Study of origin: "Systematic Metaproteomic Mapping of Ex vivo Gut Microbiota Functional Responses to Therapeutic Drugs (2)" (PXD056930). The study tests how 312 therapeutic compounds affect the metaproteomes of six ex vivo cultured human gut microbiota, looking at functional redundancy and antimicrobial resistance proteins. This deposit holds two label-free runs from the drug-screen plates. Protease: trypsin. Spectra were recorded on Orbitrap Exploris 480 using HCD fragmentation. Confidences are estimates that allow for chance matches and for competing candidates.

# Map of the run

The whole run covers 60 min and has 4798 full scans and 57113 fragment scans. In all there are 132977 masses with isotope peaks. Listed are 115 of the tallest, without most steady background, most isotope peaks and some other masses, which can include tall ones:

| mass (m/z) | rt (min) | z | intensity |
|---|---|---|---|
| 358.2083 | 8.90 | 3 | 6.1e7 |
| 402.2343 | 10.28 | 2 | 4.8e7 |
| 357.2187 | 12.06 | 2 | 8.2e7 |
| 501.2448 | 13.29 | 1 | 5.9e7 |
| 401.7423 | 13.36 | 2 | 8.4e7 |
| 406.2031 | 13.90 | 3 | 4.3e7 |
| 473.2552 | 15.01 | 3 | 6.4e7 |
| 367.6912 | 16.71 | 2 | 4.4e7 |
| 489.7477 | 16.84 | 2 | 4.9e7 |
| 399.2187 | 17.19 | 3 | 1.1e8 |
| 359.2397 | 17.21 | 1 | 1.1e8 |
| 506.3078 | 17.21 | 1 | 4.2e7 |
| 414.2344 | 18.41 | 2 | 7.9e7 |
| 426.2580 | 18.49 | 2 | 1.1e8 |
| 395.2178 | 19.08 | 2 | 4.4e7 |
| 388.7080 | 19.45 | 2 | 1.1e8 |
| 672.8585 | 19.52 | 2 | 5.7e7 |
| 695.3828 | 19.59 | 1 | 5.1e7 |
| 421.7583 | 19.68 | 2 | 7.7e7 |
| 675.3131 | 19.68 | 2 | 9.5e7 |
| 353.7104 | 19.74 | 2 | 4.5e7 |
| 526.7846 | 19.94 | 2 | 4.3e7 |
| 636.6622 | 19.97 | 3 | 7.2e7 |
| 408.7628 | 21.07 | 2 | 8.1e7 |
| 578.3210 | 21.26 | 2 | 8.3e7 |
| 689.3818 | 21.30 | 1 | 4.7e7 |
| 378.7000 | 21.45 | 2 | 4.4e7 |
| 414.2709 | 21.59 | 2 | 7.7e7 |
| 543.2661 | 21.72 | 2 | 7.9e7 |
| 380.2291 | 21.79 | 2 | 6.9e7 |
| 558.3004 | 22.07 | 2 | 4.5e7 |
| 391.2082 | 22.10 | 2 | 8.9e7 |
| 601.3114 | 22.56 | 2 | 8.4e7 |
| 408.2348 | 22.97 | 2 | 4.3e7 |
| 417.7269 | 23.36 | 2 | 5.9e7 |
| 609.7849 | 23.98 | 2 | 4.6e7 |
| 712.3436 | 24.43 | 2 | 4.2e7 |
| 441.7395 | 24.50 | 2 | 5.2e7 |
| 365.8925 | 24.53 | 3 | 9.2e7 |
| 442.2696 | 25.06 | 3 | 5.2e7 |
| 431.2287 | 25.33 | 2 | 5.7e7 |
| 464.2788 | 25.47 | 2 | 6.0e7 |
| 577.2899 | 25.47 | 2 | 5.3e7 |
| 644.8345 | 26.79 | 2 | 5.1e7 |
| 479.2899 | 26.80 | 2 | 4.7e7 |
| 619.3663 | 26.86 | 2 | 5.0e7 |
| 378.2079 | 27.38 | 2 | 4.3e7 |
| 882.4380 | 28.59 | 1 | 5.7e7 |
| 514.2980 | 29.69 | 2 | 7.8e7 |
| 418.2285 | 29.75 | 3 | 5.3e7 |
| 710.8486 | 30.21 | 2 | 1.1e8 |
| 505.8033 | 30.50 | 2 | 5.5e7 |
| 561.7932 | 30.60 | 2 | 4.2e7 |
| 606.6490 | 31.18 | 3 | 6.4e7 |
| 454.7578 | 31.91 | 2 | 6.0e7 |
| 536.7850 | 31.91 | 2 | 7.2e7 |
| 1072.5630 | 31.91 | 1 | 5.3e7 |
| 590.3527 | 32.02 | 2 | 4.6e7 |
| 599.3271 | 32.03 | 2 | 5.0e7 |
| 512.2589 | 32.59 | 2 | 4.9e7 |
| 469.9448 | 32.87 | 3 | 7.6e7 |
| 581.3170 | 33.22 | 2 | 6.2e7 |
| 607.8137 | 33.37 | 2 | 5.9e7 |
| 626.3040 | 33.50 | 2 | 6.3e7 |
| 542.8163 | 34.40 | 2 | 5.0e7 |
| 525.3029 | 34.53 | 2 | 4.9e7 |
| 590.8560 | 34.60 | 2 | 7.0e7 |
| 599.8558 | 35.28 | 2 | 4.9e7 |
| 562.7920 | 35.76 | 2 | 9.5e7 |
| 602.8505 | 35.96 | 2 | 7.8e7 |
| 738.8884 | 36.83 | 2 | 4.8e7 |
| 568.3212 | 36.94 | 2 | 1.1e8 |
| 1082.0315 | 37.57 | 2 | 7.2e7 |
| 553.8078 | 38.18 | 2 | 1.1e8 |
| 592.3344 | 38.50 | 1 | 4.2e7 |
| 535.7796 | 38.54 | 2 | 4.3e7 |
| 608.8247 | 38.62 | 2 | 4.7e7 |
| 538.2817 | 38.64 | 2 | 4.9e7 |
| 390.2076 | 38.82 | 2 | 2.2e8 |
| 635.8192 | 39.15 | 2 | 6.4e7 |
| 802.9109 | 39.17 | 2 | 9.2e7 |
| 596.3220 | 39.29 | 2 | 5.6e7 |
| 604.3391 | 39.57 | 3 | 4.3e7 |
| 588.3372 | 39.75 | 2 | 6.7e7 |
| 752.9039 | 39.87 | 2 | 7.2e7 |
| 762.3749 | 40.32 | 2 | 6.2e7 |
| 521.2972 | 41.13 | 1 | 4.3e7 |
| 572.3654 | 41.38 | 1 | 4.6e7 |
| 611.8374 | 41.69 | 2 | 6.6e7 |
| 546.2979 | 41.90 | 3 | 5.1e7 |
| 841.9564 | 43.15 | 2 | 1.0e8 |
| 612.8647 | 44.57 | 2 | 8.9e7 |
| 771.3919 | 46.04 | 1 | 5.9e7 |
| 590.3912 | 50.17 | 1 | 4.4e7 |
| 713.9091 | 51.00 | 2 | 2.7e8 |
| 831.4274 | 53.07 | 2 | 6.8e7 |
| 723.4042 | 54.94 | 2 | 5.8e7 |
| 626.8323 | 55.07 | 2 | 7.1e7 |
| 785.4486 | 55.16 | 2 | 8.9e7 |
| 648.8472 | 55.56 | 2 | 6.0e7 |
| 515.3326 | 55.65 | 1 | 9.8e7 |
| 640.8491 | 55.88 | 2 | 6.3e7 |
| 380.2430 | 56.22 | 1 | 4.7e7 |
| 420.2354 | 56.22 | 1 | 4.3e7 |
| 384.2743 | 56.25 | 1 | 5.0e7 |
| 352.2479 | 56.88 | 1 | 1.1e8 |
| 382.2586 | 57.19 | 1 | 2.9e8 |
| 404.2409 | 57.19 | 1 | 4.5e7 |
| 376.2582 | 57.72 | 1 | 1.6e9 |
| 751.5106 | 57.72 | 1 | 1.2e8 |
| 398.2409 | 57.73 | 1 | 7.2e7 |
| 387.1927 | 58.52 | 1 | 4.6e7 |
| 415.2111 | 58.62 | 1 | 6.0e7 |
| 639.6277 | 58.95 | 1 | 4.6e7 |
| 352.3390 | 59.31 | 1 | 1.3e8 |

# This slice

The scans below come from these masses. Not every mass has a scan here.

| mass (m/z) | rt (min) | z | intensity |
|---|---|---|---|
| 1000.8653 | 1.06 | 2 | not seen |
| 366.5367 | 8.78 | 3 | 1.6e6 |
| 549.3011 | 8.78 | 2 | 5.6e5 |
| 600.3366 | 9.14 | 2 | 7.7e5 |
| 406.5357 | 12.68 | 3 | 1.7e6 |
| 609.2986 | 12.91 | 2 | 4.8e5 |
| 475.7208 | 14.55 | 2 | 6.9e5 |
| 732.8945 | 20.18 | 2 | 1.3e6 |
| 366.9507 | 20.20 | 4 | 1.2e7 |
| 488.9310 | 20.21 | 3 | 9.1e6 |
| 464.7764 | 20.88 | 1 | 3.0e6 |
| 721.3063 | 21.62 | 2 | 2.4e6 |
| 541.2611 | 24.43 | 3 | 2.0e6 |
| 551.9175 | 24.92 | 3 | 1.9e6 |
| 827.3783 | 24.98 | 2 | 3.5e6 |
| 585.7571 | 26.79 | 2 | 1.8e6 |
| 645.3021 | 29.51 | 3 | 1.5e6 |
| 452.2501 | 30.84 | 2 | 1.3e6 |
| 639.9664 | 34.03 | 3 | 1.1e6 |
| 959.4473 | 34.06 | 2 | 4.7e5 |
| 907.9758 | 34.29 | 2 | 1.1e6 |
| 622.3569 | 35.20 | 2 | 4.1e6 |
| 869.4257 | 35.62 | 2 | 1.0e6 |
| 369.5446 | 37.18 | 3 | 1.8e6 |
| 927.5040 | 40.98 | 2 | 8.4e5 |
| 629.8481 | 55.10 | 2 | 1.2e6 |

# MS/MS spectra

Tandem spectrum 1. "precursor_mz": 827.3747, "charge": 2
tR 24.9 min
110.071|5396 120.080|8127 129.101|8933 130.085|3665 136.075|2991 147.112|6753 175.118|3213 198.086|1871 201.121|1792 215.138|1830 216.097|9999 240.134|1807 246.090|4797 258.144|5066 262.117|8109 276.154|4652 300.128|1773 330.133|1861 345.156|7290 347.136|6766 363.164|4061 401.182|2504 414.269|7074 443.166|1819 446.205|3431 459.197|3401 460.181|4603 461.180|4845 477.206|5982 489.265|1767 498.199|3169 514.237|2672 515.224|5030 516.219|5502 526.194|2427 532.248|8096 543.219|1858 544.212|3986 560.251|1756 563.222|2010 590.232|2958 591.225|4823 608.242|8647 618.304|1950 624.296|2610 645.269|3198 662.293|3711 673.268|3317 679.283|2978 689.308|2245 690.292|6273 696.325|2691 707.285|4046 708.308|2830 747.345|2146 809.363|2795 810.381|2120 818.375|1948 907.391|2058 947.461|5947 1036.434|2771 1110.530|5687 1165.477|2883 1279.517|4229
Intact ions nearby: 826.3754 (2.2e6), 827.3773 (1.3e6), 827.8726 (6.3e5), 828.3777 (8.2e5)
Sequence: FDGSHYSIEENVEK [secure]
Fragment ions:
Imm-H	110.07
Imm-F	120.08
y_1-H2O	129.10
y_1-NH3	130.09
Imm-Y	136.08
y_1	147.11
y_2-H2O	258.14
y_2	276.15
y_4	489.27
a_5	516.22
b_5	544.21
y_5	618.30
y_10²⁺	624.30
y_12²⁺	696.33
y_6	747.35
b_8	907.39
y_8	947.46
b_9	1036.43
y_9	1110.53
b_10	1165.48
b_11	1279.52

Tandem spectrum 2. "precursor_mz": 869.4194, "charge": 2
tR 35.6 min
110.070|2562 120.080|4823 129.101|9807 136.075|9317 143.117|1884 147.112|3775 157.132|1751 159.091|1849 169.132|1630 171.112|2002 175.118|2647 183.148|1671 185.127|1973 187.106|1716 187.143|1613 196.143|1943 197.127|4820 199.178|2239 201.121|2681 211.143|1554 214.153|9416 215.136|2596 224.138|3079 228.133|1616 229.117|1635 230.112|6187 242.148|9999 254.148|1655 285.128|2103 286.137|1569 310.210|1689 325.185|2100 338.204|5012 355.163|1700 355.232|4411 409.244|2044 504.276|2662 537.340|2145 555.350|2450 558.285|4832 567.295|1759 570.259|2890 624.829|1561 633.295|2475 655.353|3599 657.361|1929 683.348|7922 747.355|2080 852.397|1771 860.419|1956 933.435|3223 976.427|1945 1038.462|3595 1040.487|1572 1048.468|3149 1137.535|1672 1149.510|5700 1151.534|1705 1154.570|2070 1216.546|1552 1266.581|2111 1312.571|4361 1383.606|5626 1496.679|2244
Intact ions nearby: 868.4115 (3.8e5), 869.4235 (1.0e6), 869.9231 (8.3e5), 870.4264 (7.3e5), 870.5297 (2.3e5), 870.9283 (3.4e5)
Sequence: QLIAYTDWNETQQK [probable]
Fragment ions:
y_1-H2O	129.10
Imm-Y	136.08
y_1	147.11
int IA-CO	157.13
Imm-W	159.09
int IA	185.13
a_2	214.15
b_2-H2O	224.14
int TQ	230.11
b_2	242.15
b_3-NH3	338.20
b_3	355.23
b_4-NH3	409.24
y_4	504.28
y_6	747.36
prec-H2O²⁺	860.42
y_7	933.44
y_8	1048.47
y_9	1149.51
b_10-H2O	1216.55
y_10	1312.57
y_11	1383.61
y_12	1496.68

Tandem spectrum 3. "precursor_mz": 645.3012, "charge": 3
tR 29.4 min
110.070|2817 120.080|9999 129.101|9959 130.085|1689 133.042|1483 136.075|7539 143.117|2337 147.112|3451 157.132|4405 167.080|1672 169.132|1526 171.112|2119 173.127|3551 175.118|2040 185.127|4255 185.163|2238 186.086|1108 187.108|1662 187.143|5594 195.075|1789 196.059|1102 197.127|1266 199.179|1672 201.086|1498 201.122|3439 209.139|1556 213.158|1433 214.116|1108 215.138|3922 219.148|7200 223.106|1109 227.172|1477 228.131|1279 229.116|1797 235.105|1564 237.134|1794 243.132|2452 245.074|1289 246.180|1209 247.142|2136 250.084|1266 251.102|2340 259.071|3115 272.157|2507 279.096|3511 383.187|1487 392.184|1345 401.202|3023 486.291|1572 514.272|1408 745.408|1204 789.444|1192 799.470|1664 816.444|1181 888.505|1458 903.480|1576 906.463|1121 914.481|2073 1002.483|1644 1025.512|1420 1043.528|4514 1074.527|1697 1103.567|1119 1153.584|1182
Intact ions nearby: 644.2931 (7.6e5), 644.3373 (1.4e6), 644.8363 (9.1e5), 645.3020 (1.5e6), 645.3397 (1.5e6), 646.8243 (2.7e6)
Sequence: EM[Oxidation]LDEFSYNSQLKADK [probable]
Fragment ions:
Imm-F	120.08
y_1-H2O	129.10
y_1-NH3	130.09
Imm-Y	136.08
y_1	147.11
b_2-H2O	259.07
y_7	789.44
y_8	903.48
y_10	1153.58

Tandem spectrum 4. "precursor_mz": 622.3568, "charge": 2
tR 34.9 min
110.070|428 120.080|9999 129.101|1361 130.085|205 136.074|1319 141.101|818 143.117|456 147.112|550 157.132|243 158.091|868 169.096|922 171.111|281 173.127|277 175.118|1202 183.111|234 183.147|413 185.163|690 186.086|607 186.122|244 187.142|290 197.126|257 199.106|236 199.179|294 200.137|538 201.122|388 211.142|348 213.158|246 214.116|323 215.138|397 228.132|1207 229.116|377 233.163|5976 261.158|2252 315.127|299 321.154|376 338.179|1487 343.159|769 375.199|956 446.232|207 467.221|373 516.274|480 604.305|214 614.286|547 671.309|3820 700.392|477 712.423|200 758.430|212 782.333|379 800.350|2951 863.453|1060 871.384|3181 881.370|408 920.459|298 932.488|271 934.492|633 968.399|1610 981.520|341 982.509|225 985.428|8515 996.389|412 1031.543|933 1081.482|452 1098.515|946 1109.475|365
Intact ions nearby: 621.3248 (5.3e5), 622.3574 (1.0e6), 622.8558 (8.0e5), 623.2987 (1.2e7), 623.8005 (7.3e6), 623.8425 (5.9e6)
Sequence: LVPAYSEVLPR [favoured]
Fragment ions:
Imm-Y	136.07
y_1-NH3	158.09
y_1	175.12
a_2	185.16
b_2	213.16
y_9²⁺	516.27
y_6	700.39
y_7	863.45
y_8	934.49
y_9	1031.54

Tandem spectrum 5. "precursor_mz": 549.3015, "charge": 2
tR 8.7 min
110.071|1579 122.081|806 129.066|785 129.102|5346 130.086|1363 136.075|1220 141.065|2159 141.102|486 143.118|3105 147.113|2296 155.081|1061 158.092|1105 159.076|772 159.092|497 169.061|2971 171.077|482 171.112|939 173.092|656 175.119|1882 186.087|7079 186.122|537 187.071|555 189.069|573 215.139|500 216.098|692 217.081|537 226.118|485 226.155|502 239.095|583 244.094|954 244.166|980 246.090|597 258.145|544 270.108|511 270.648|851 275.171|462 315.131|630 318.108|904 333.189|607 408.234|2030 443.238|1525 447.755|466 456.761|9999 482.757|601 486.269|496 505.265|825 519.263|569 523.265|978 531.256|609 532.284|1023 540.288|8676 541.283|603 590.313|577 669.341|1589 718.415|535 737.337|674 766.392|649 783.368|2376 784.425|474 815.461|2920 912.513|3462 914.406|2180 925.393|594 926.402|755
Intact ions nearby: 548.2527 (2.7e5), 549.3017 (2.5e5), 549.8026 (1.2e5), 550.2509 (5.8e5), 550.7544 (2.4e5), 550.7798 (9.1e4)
Sequence: ANPPKELGGSK [probable]
Fragment ions:
y_1-H2O	129.10
y_1-NH3	130.09
int LG-CO	143.12
y_1	147.11
a_2	158.09
b_2-NH3	169.06
int LG	171.11
b_2	186.09
int PK	226.16
int KE	258.15
y_8²⁺	408.23
y_9-H2O²⁺	447.76
y_9²⁺	456.76
y_10-NH3²⁺	505.27
y_6	590.31
y_7	718.42
y_8	815.46
y_9	912.51

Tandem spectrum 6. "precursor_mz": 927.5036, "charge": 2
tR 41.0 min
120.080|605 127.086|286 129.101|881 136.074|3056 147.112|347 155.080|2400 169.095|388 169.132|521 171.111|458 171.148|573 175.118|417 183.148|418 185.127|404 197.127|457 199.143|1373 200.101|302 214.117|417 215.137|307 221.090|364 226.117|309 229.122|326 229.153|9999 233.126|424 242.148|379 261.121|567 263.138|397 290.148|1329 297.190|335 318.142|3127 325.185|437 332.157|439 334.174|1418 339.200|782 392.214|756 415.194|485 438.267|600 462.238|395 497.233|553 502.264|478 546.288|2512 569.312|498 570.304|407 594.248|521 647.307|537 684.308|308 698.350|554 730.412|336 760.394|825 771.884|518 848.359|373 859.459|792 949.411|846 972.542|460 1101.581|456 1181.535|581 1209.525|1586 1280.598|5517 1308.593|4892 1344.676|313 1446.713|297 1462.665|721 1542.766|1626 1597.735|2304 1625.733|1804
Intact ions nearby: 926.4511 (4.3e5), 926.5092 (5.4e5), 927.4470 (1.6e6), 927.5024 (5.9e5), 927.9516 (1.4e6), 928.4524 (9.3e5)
Sequence: VVIPTNEELVIAQDASR [probable]
Fragment ions:
a_2	171.15
y_1	175.12
b_2	199.14
y_6	647.31
y_7	760.39
y_14²⁺	771.88
y_8	859.46
y_9	972.54
y_10	1101.58
y_12	1344.68
y_14	1542.77

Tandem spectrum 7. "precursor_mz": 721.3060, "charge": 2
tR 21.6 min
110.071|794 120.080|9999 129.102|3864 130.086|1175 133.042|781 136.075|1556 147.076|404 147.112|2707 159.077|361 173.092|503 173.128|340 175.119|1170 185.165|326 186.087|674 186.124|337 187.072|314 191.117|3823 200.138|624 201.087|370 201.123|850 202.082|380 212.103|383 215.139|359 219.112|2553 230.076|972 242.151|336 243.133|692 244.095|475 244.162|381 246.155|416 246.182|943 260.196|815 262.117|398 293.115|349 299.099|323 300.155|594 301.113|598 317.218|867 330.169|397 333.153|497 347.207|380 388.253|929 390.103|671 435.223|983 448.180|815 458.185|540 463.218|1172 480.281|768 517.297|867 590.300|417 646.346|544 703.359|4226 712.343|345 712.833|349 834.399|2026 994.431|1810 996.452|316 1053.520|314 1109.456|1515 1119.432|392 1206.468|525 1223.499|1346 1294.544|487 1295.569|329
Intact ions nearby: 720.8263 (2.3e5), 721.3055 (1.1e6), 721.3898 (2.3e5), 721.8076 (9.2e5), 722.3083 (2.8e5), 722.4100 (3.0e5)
Sequence: FANDC[Carbamidomethyl]MGEEAAVK [secure]
Fragment ions:
Imm-F	120.08
y_1-H2O	129.10
y_1-NH3	130.09
Imm-C(cam)	133.04
y_1	147.11
int GE-CO	159.08
int EA-CO	173.09
int AN	186.09
int GE	187.07
a_2	191.12
int EA	201.09
int ND-CO	202.08
b_2	219.11
int ND	230.08
int AAV	242.15
y_2	246.18
int AND	301.11
y_3	317.22
b_3	333.15
y_4	388.25
b_4	448.18
y_5	517.30
y_7	703.36
y_8	834.40
y_9	994.43
y_10	1109.46
y_11-NH3	1206.47
y_11	1223.50
y_12	1294.54

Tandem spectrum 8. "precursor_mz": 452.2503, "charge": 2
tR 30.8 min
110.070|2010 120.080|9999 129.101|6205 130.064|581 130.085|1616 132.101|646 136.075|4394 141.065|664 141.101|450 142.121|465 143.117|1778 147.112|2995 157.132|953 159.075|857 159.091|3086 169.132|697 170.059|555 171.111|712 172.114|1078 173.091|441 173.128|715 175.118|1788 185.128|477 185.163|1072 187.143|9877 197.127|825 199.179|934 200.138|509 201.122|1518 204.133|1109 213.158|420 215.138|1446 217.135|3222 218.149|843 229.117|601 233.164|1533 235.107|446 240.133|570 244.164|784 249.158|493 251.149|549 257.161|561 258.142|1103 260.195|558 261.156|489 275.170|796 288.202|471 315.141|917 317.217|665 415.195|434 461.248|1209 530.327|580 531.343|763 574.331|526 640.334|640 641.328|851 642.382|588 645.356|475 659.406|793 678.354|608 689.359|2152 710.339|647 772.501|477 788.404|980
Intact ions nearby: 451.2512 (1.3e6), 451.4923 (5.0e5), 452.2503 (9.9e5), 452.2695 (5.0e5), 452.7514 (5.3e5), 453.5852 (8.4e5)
Sequence: TIDIWQK [secure]
Fragment ions:
y_1-H2O	129.10
y_1-NH3	130.09
y_1	147.11
Imm-W	159.09
a_2	187.14
b_2-H2O	197.13
b_2	215.14
y_2-H2O	257.16
y_2-NH3	258.14
y_2	275.17
int DIW	415.20
y_3	461.25
y_4	574.33
y_5	689.36

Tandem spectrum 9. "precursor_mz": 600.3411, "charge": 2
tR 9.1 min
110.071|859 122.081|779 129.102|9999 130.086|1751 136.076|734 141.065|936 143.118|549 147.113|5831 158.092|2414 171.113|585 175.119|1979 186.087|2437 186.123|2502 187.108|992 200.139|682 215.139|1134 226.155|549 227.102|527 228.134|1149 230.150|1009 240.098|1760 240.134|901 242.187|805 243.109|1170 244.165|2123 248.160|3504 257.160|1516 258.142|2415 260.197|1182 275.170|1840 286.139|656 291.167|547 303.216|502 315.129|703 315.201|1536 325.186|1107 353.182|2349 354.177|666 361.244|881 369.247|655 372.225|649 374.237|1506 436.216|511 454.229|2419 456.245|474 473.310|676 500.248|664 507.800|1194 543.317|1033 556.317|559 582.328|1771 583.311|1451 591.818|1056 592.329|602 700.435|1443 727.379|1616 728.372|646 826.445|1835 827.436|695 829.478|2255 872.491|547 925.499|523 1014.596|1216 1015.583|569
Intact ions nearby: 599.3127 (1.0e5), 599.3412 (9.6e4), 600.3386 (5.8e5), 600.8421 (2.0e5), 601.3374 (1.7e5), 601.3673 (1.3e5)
Sequence: NAGKEGAVVVQK [secure]
Fragment ions:
y_1-H2O	129.10
y_1-NH3	130.09
y_1	147.11
a_2	158.09
b_2	186.09
int GAV	228.13
b_3	243.11
y_2-H2O	257.16
y_2-NH3	258.14
y_2	275.17
b_4-NH3	354.18
int AVVV	369.25
y_3	374.24
y_4	473.31
b_5	500.25
y_10²⁺	507.80
y_11²⁺	543.32
prec-NH3²⁺	591.82
y_7	700.44
b_8	727.38
b_9	826.45
y_8	829.48
b_10	925.50
y_10	1014.60

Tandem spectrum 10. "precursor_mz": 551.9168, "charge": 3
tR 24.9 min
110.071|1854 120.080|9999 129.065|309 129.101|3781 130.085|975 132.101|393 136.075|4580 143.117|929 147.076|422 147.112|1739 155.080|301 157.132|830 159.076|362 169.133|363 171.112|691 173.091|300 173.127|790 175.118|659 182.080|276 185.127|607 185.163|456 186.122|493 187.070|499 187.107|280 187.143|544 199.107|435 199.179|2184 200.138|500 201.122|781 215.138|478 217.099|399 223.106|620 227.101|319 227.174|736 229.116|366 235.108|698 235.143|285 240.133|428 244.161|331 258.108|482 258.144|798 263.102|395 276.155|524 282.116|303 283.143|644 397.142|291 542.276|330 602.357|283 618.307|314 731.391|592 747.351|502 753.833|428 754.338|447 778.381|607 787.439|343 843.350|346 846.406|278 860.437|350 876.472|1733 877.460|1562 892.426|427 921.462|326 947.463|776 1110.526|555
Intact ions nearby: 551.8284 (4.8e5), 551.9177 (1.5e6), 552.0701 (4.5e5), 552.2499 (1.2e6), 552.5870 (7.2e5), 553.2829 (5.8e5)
Same neutral mass as scan 1, in a different charge state and at about the same time. Recurring here: scan 1's y_1, y_2, y_5, y_6, y_8 and y_9.
Sequence: FDGSHYSIEENVEK [secure]
Fragment ions:
Imm-H	110.07
Imm-F	120.08
y_1-H2O	129.10
y_1-NH3	130.09
Imm-Y	136.08
y_1	147.11
int SI-CO	173.13
int SI	201.12
int VE	229.12
a_2	235.11
y_2-H2O	258.14
b_2	263.10
y_2	276.16
int DGSH	397.14
y_5	618.31
y_6	747.35
y_13²⁺	753.83
y_13²⁺ iso1	754.34
y_7	860.44
y_8	947.46
y_9	1110.53

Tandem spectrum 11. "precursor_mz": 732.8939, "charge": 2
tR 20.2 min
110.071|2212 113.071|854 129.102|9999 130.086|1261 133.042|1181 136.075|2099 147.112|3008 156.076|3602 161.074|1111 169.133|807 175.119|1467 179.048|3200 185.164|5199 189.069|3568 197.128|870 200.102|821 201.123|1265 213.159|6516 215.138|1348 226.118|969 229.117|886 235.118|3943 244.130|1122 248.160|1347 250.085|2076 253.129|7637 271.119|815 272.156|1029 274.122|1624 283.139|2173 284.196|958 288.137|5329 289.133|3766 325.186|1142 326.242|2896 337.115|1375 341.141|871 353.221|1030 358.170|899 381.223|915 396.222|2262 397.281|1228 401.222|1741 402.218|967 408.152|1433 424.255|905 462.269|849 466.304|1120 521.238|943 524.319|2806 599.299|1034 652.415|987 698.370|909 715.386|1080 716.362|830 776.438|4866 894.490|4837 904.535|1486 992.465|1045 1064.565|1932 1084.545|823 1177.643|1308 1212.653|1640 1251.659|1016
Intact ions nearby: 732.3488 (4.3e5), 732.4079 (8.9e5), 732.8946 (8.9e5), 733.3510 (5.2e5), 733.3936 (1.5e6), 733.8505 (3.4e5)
Sequence: GMVLC[Carbamidomethyl]KPGQIKPH [secure]
Fragment ions:
Imm-H	110.07
Imm-C(cam)	133.04
y_1	156.08
a_2	161.07
b_2	189.07
y_2-H2O	235.12
y_2	253.13
int PGQ	283.14
b_3	288.14
y_3	381.22
int PGQI	396.22
b_4	401.22
int LC[Carbamidomethyl]K	402.22
int PGQIK	524.32
y_7	776.44
y_8	904.54
y_9	1064.57
y_10	1177.64
b_11	1212.65

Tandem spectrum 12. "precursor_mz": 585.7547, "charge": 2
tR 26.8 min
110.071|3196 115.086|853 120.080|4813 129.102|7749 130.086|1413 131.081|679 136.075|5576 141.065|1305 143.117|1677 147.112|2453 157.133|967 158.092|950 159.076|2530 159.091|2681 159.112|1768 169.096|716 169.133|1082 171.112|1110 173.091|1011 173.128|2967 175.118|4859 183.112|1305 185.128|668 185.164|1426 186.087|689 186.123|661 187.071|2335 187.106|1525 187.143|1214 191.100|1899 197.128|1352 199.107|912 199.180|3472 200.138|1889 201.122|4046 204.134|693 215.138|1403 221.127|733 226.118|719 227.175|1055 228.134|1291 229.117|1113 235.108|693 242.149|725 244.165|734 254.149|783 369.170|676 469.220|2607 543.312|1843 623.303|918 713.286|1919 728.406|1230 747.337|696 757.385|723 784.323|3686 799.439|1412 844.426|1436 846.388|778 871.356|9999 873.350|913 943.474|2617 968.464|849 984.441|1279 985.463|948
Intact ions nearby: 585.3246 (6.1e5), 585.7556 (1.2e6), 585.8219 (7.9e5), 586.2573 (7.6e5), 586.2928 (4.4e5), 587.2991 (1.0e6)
Sequence: ADISAEDYMR [secure]
Fragment ions:
Imm-Y	136.08
y_1-NH3	158.09
a_2	159.08
y_1	175.12
b_2	187.07
b_4-H2O	369.17
y_3	469.22
y_5	713.29
y_6	784.32
y_7	871.36
y_8	984.44

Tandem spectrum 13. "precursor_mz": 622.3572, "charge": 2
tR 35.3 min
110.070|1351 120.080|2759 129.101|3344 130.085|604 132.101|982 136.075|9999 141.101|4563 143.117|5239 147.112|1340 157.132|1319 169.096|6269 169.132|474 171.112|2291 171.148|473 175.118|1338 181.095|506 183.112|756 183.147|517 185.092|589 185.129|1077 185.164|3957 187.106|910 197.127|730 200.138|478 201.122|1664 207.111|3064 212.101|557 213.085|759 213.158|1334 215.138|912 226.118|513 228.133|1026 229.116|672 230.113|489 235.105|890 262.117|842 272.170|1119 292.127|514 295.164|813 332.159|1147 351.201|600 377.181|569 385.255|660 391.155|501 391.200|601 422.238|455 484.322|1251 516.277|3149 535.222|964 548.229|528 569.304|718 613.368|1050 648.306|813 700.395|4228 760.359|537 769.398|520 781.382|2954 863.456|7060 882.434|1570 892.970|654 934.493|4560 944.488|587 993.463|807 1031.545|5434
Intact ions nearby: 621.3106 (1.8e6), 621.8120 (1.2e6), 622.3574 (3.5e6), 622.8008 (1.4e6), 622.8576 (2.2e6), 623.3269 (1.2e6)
Sequence: LVPAYSEVLPR [secure]
Fragment ions:
Imm-Y	136.08
int PA-CO	141.10
int PA	169.10
int VP-CO	169.13
y_1	175.12
a_2	185.16
int VP	197.13
int EV-CO	201.12
int AY-CO	207.11
b_2	213.16
int EV	229.12
int AY	235.11
y_2	272.17
int PAY	332.16
y_3	385.26
y_4	484.32
y_9²⁺	516.28
int PAYSE	548.23
y_5	613.37
y_6	700.40
y_7	863.46
y_8	934.49
y_9	1031.55

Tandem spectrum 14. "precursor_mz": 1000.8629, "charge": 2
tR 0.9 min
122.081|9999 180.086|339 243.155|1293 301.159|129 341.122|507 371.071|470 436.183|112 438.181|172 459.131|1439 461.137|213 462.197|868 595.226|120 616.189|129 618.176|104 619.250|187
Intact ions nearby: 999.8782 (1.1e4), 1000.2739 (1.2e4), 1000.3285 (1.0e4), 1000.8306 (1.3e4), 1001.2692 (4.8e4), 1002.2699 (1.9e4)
Sequence: no confident match

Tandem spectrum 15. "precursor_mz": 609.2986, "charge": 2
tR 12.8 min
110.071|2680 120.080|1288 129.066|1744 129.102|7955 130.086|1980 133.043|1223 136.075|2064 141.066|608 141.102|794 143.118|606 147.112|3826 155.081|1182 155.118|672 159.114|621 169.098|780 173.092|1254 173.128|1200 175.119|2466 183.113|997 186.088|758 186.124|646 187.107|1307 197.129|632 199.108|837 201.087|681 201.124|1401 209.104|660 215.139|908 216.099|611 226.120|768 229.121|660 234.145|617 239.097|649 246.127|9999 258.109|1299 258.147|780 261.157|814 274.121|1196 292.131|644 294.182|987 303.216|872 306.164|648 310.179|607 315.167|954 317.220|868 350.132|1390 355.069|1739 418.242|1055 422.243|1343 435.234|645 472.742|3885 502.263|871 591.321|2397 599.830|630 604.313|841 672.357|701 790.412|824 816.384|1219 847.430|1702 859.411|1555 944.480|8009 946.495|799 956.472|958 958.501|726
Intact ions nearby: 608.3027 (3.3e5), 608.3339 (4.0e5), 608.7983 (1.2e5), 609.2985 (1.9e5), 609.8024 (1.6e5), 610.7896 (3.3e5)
Sequence: C[Carbamidomethyl]IPGSVADDRK [secure]
Fragment ions:
y_1-H2O	129.10
y_1-NH3	130.09
a_1	133.04
y_1	147.11
a_2	246.13
int SVA	258.15
b_2	274.12
y_2	303.22
int GSVA	315.17
y_3	418.24
y_9²⁺	472.74
y_5	604.31
y_7	790.41
y_8	847.43
y_9	944.48

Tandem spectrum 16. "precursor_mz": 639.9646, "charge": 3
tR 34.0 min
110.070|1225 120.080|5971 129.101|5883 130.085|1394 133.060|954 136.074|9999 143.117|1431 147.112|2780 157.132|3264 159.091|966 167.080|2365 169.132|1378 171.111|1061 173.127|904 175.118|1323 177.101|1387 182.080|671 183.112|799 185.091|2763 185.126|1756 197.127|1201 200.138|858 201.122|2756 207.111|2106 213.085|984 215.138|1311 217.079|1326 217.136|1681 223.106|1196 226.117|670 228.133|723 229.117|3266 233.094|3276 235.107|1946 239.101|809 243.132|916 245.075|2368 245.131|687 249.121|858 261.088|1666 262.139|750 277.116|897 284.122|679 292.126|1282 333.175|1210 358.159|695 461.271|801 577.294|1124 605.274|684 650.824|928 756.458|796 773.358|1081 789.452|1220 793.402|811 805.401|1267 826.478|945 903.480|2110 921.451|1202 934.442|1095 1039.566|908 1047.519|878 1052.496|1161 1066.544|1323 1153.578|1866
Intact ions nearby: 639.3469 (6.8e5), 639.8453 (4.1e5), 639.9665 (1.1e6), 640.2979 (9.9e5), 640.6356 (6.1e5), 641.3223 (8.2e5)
Relative to scan 3, the neutral mass is about 16.01 Da lighter. Recurring here: scan 3's y_1, y_7, y_8 and y_10.
Sequence: EMLDEFSYNSQLKADK [secure]
Fragment ions:
Imm-F	120.08
y_1-H2O	129.10
y_1-NH3	130.09
Imm-Y	136.07
y_1	147.11
a_2	233.09
b_2	261.09
y_2	262.14
y_3	333.18
int LDE	358.16
y_4	461.27
y_10²⁺	577.29
y_11²⁺	650.82
y_7	789.45
y_8	903.48
y_9	1066.54
y_10	1153.58

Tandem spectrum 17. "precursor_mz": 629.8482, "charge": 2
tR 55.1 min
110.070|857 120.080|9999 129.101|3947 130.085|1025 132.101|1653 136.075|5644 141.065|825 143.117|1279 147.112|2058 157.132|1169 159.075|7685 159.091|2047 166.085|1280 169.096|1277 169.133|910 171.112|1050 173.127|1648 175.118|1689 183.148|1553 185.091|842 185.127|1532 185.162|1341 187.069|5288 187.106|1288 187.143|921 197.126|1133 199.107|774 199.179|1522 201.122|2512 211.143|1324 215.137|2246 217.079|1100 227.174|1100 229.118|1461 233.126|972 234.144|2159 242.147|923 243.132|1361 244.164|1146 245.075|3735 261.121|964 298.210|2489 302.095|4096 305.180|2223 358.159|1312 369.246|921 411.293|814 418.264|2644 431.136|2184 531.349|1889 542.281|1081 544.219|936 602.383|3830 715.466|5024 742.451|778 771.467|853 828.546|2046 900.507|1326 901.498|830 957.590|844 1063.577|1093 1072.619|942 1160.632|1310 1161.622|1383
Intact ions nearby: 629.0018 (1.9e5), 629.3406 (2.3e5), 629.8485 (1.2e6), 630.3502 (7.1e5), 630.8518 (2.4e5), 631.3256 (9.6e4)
Sequence: DADELLAILASK [secure]
Fragment ions:
y_1-H2O	129.10
y_1-NH3	130.09
y_1	147.11
a_2	159.08
b_2	187.07
y_2	234.14
int LLA	298.21
b_3	302.10
y_3	305.18
int DEL	358.16
int AILA	369.25
int LLAI	411.29
y_4	418.26
b_4	431.14
y_5	531.35
b_5	544.22
y_6	602.38
y_7	715.47
y_8	828.55
y_9	957.59
y_10	1072.62

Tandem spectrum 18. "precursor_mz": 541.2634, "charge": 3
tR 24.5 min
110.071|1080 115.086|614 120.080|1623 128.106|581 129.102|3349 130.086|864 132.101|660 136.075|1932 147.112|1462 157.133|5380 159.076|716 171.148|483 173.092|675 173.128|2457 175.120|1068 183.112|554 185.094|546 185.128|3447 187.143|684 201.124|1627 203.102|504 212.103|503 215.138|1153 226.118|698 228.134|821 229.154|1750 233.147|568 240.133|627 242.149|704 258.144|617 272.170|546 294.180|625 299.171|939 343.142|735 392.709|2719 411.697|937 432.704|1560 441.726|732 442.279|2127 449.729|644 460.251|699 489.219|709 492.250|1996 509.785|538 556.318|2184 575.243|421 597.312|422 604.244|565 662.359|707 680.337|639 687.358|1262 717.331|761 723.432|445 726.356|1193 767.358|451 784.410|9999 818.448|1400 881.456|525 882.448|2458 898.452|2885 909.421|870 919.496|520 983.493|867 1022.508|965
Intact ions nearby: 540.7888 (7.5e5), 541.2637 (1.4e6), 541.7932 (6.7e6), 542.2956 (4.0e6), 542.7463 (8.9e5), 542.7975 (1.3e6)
Sequence: DVHSLQPQLDC[Carbamidomethyl]GPR [probable]
Fragment ions:
Imm-H	110.07
y_1	175.12
y_2	272.17
y_4	489.22
y_5	604.24
b_6	680.34
y_6	717.33

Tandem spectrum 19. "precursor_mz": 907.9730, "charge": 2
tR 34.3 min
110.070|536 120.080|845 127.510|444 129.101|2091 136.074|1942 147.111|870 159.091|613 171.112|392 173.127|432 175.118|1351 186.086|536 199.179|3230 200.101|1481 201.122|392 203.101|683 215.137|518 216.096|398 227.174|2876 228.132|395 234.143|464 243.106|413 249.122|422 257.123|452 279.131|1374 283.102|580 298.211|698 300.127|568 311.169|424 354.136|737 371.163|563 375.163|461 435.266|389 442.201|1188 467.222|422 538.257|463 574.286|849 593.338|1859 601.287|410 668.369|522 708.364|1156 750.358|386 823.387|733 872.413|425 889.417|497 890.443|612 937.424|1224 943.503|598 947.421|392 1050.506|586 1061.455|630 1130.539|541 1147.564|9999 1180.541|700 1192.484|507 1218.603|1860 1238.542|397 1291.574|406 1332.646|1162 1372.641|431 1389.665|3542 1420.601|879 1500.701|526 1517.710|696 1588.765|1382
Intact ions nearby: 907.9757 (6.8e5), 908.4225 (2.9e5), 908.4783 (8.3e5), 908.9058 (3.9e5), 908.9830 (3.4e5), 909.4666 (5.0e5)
Sequence: unassigned

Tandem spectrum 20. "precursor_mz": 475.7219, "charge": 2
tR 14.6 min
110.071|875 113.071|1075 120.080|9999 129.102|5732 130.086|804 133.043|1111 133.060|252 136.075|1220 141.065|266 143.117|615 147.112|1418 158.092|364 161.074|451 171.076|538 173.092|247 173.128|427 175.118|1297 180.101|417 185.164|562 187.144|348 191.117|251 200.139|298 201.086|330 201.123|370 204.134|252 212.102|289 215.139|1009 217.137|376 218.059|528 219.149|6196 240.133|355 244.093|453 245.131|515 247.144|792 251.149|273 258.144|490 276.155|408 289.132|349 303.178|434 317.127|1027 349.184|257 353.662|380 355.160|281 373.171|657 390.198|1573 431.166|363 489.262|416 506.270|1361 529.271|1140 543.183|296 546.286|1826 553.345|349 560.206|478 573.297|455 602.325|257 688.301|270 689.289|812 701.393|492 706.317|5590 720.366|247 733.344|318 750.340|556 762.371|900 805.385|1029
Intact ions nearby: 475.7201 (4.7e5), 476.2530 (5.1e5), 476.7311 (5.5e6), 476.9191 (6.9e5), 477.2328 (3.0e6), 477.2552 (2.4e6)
Sequence: GMGGALDSSR [outside chance]
Fragment ions:
y_1-NH3	158.09
a_2	161.07
y_1	175.12
y_3	349.18
y_8-NH3²⁺	373.17
b_8	689.29
y_8	762.37

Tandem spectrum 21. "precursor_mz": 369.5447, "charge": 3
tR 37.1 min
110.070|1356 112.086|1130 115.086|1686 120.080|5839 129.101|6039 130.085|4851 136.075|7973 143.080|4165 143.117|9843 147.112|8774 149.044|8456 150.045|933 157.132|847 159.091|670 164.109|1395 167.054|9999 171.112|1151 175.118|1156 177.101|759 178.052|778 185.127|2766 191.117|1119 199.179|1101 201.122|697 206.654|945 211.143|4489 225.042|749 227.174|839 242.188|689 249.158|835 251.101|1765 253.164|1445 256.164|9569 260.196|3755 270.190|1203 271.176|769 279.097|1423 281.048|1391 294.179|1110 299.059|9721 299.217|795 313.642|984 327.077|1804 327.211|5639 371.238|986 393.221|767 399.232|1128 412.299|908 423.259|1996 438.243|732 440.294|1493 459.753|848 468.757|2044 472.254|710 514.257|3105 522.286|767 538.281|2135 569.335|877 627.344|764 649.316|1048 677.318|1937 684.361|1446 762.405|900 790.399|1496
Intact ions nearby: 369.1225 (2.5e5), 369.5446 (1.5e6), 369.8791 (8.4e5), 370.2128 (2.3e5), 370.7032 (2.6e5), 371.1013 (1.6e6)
Sequence: GLRLEDYLK [secure]
Fragment ions:
Imm-R-NH3	112.09
y_1-H2O	129.10
y_1-NH3	130.09
Imm-Y	136.08
a_2	143.12
y_1	147.11
b_3²⁺	164.11
b_2	171.11
y_2	260.20
a_3	299.22
b_3	327.21
int RLE	399.23
a_4	412.30
y_3	423.26
b_4	440.29
y_7-H2O²⁺	459.75
y_7²⁺	468.76
int RLED	514.26
y_4	538.28
b_5	569.34
y_5-H2O	649.32
b_6	684.36

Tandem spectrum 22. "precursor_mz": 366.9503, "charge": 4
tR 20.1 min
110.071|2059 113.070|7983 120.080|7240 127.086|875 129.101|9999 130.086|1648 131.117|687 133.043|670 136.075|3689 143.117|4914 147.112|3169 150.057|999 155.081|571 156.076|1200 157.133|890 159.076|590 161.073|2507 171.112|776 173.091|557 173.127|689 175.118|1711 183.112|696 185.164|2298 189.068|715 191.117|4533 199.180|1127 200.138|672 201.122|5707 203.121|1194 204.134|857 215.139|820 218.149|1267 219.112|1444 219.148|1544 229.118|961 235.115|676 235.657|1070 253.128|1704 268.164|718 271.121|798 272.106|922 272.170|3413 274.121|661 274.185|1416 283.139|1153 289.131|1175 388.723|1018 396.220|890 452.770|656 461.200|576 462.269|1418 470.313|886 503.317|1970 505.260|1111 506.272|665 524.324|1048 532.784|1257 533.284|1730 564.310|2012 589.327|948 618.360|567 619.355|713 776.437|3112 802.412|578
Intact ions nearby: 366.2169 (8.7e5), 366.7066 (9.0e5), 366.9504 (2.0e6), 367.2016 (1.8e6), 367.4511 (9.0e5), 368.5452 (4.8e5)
The same neutral mass as scan 11, in a different charge state and at about the same time. Shared peaks include that scan's b_2, y_1, y_2 and y_7.
Sequence: GMVLC[Carbamidomethyl]KPGQIKPH [secure]
Fragment ions:
Imm-H	110.07
Imm-C(cam)	133.04
y_1	156.08
a_2	161.07
b_2	189.07
y_3²⁺	191.12
y_2	253.13
y_7²⁺	388.72
y_8²⁺	452.77
y_9²⁺	532.78
y_10²⁺	589.33
y_7	776.44

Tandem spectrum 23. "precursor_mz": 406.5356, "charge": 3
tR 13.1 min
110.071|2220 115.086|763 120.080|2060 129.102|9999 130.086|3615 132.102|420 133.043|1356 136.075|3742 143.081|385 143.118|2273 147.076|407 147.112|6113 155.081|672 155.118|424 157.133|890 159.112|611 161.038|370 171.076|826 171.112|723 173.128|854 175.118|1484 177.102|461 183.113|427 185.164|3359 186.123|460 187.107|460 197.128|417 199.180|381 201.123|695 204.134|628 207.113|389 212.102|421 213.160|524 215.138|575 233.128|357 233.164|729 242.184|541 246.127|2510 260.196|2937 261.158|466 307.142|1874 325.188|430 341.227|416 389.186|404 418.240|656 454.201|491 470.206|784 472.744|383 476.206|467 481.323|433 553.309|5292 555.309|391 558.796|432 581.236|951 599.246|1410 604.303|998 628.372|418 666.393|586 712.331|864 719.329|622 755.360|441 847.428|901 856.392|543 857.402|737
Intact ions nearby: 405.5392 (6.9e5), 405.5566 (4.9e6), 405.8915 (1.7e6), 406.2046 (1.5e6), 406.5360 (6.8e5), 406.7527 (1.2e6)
Same neutral mass as scan 15, at another charge and at about the same time. Recurring here: scan 15's y_1, y_3, y_5, y_8 and y_9²⁺.
Sequence: C[Carbamidomethyl]IPGSVADDRK [secure]
Fragment ions:
y_1-H2O	129.10
y_1-NH3	130.09
a_1	133.04
y_1	147.11
a_2	246.13
y_3	418.24
y_9²⁺	472.74
y_5	604.30
y_8	847.43

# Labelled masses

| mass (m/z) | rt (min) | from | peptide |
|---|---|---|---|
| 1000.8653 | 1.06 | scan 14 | unlabelled |
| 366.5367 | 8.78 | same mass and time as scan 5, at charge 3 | ANPPKELGGSK |
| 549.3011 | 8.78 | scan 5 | ANPPKELGGSK |
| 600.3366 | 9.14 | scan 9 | NAGKEGAVVVQK |
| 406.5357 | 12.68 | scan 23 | C[Carbamidomethyl]IPGSVADDRK |
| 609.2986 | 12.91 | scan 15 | C[Carbamidomethyl]IPGSVADDRK |
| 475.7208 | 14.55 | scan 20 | GMGGALDSSR (only a guess) |
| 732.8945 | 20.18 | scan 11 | GMVLC[Carbamidomethyl]KPGQIKPH |
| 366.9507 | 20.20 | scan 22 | GMVLC[Carbamidomethyl]KPGQIKPH |
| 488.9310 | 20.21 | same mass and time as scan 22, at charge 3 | GMVLC[Carbamidomethyl]KPGQIKPH |
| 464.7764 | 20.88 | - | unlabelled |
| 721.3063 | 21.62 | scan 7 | FANDC[Carbamidomethyl]MGEEAAVK |
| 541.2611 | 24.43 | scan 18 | DVHSLQPQLDC[Carbamidomethyl]GPR |
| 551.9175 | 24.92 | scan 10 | FDGSHYSIEENVEK |
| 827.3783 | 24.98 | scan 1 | FDGSHYSIEENVEK |
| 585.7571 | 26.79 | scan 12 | ADISAEDYMR |
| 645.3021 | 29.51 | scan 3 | EM[Oxidation]LDEFSYNSQLKADK |
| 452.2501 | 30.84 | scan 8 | TIDIWQK |
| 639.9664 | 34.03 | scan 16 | EMLDEFSYNSQLKADK |
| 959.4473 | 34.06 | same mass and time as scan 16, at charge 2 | EMLDEFSYNSQLKADK |
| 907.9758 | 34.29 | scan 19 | unlabelled |
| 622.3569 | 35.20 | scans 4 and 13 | LVPAYSEVLPR |
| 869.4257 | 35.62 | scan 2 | QLIAYTDWNETQQK |
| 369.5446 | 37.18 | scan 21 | GLRLEDYLK |
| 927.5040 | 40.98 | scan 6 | VVIPTNEELVIAQDASR |
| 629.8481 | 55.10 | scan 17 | DADELLAILASK |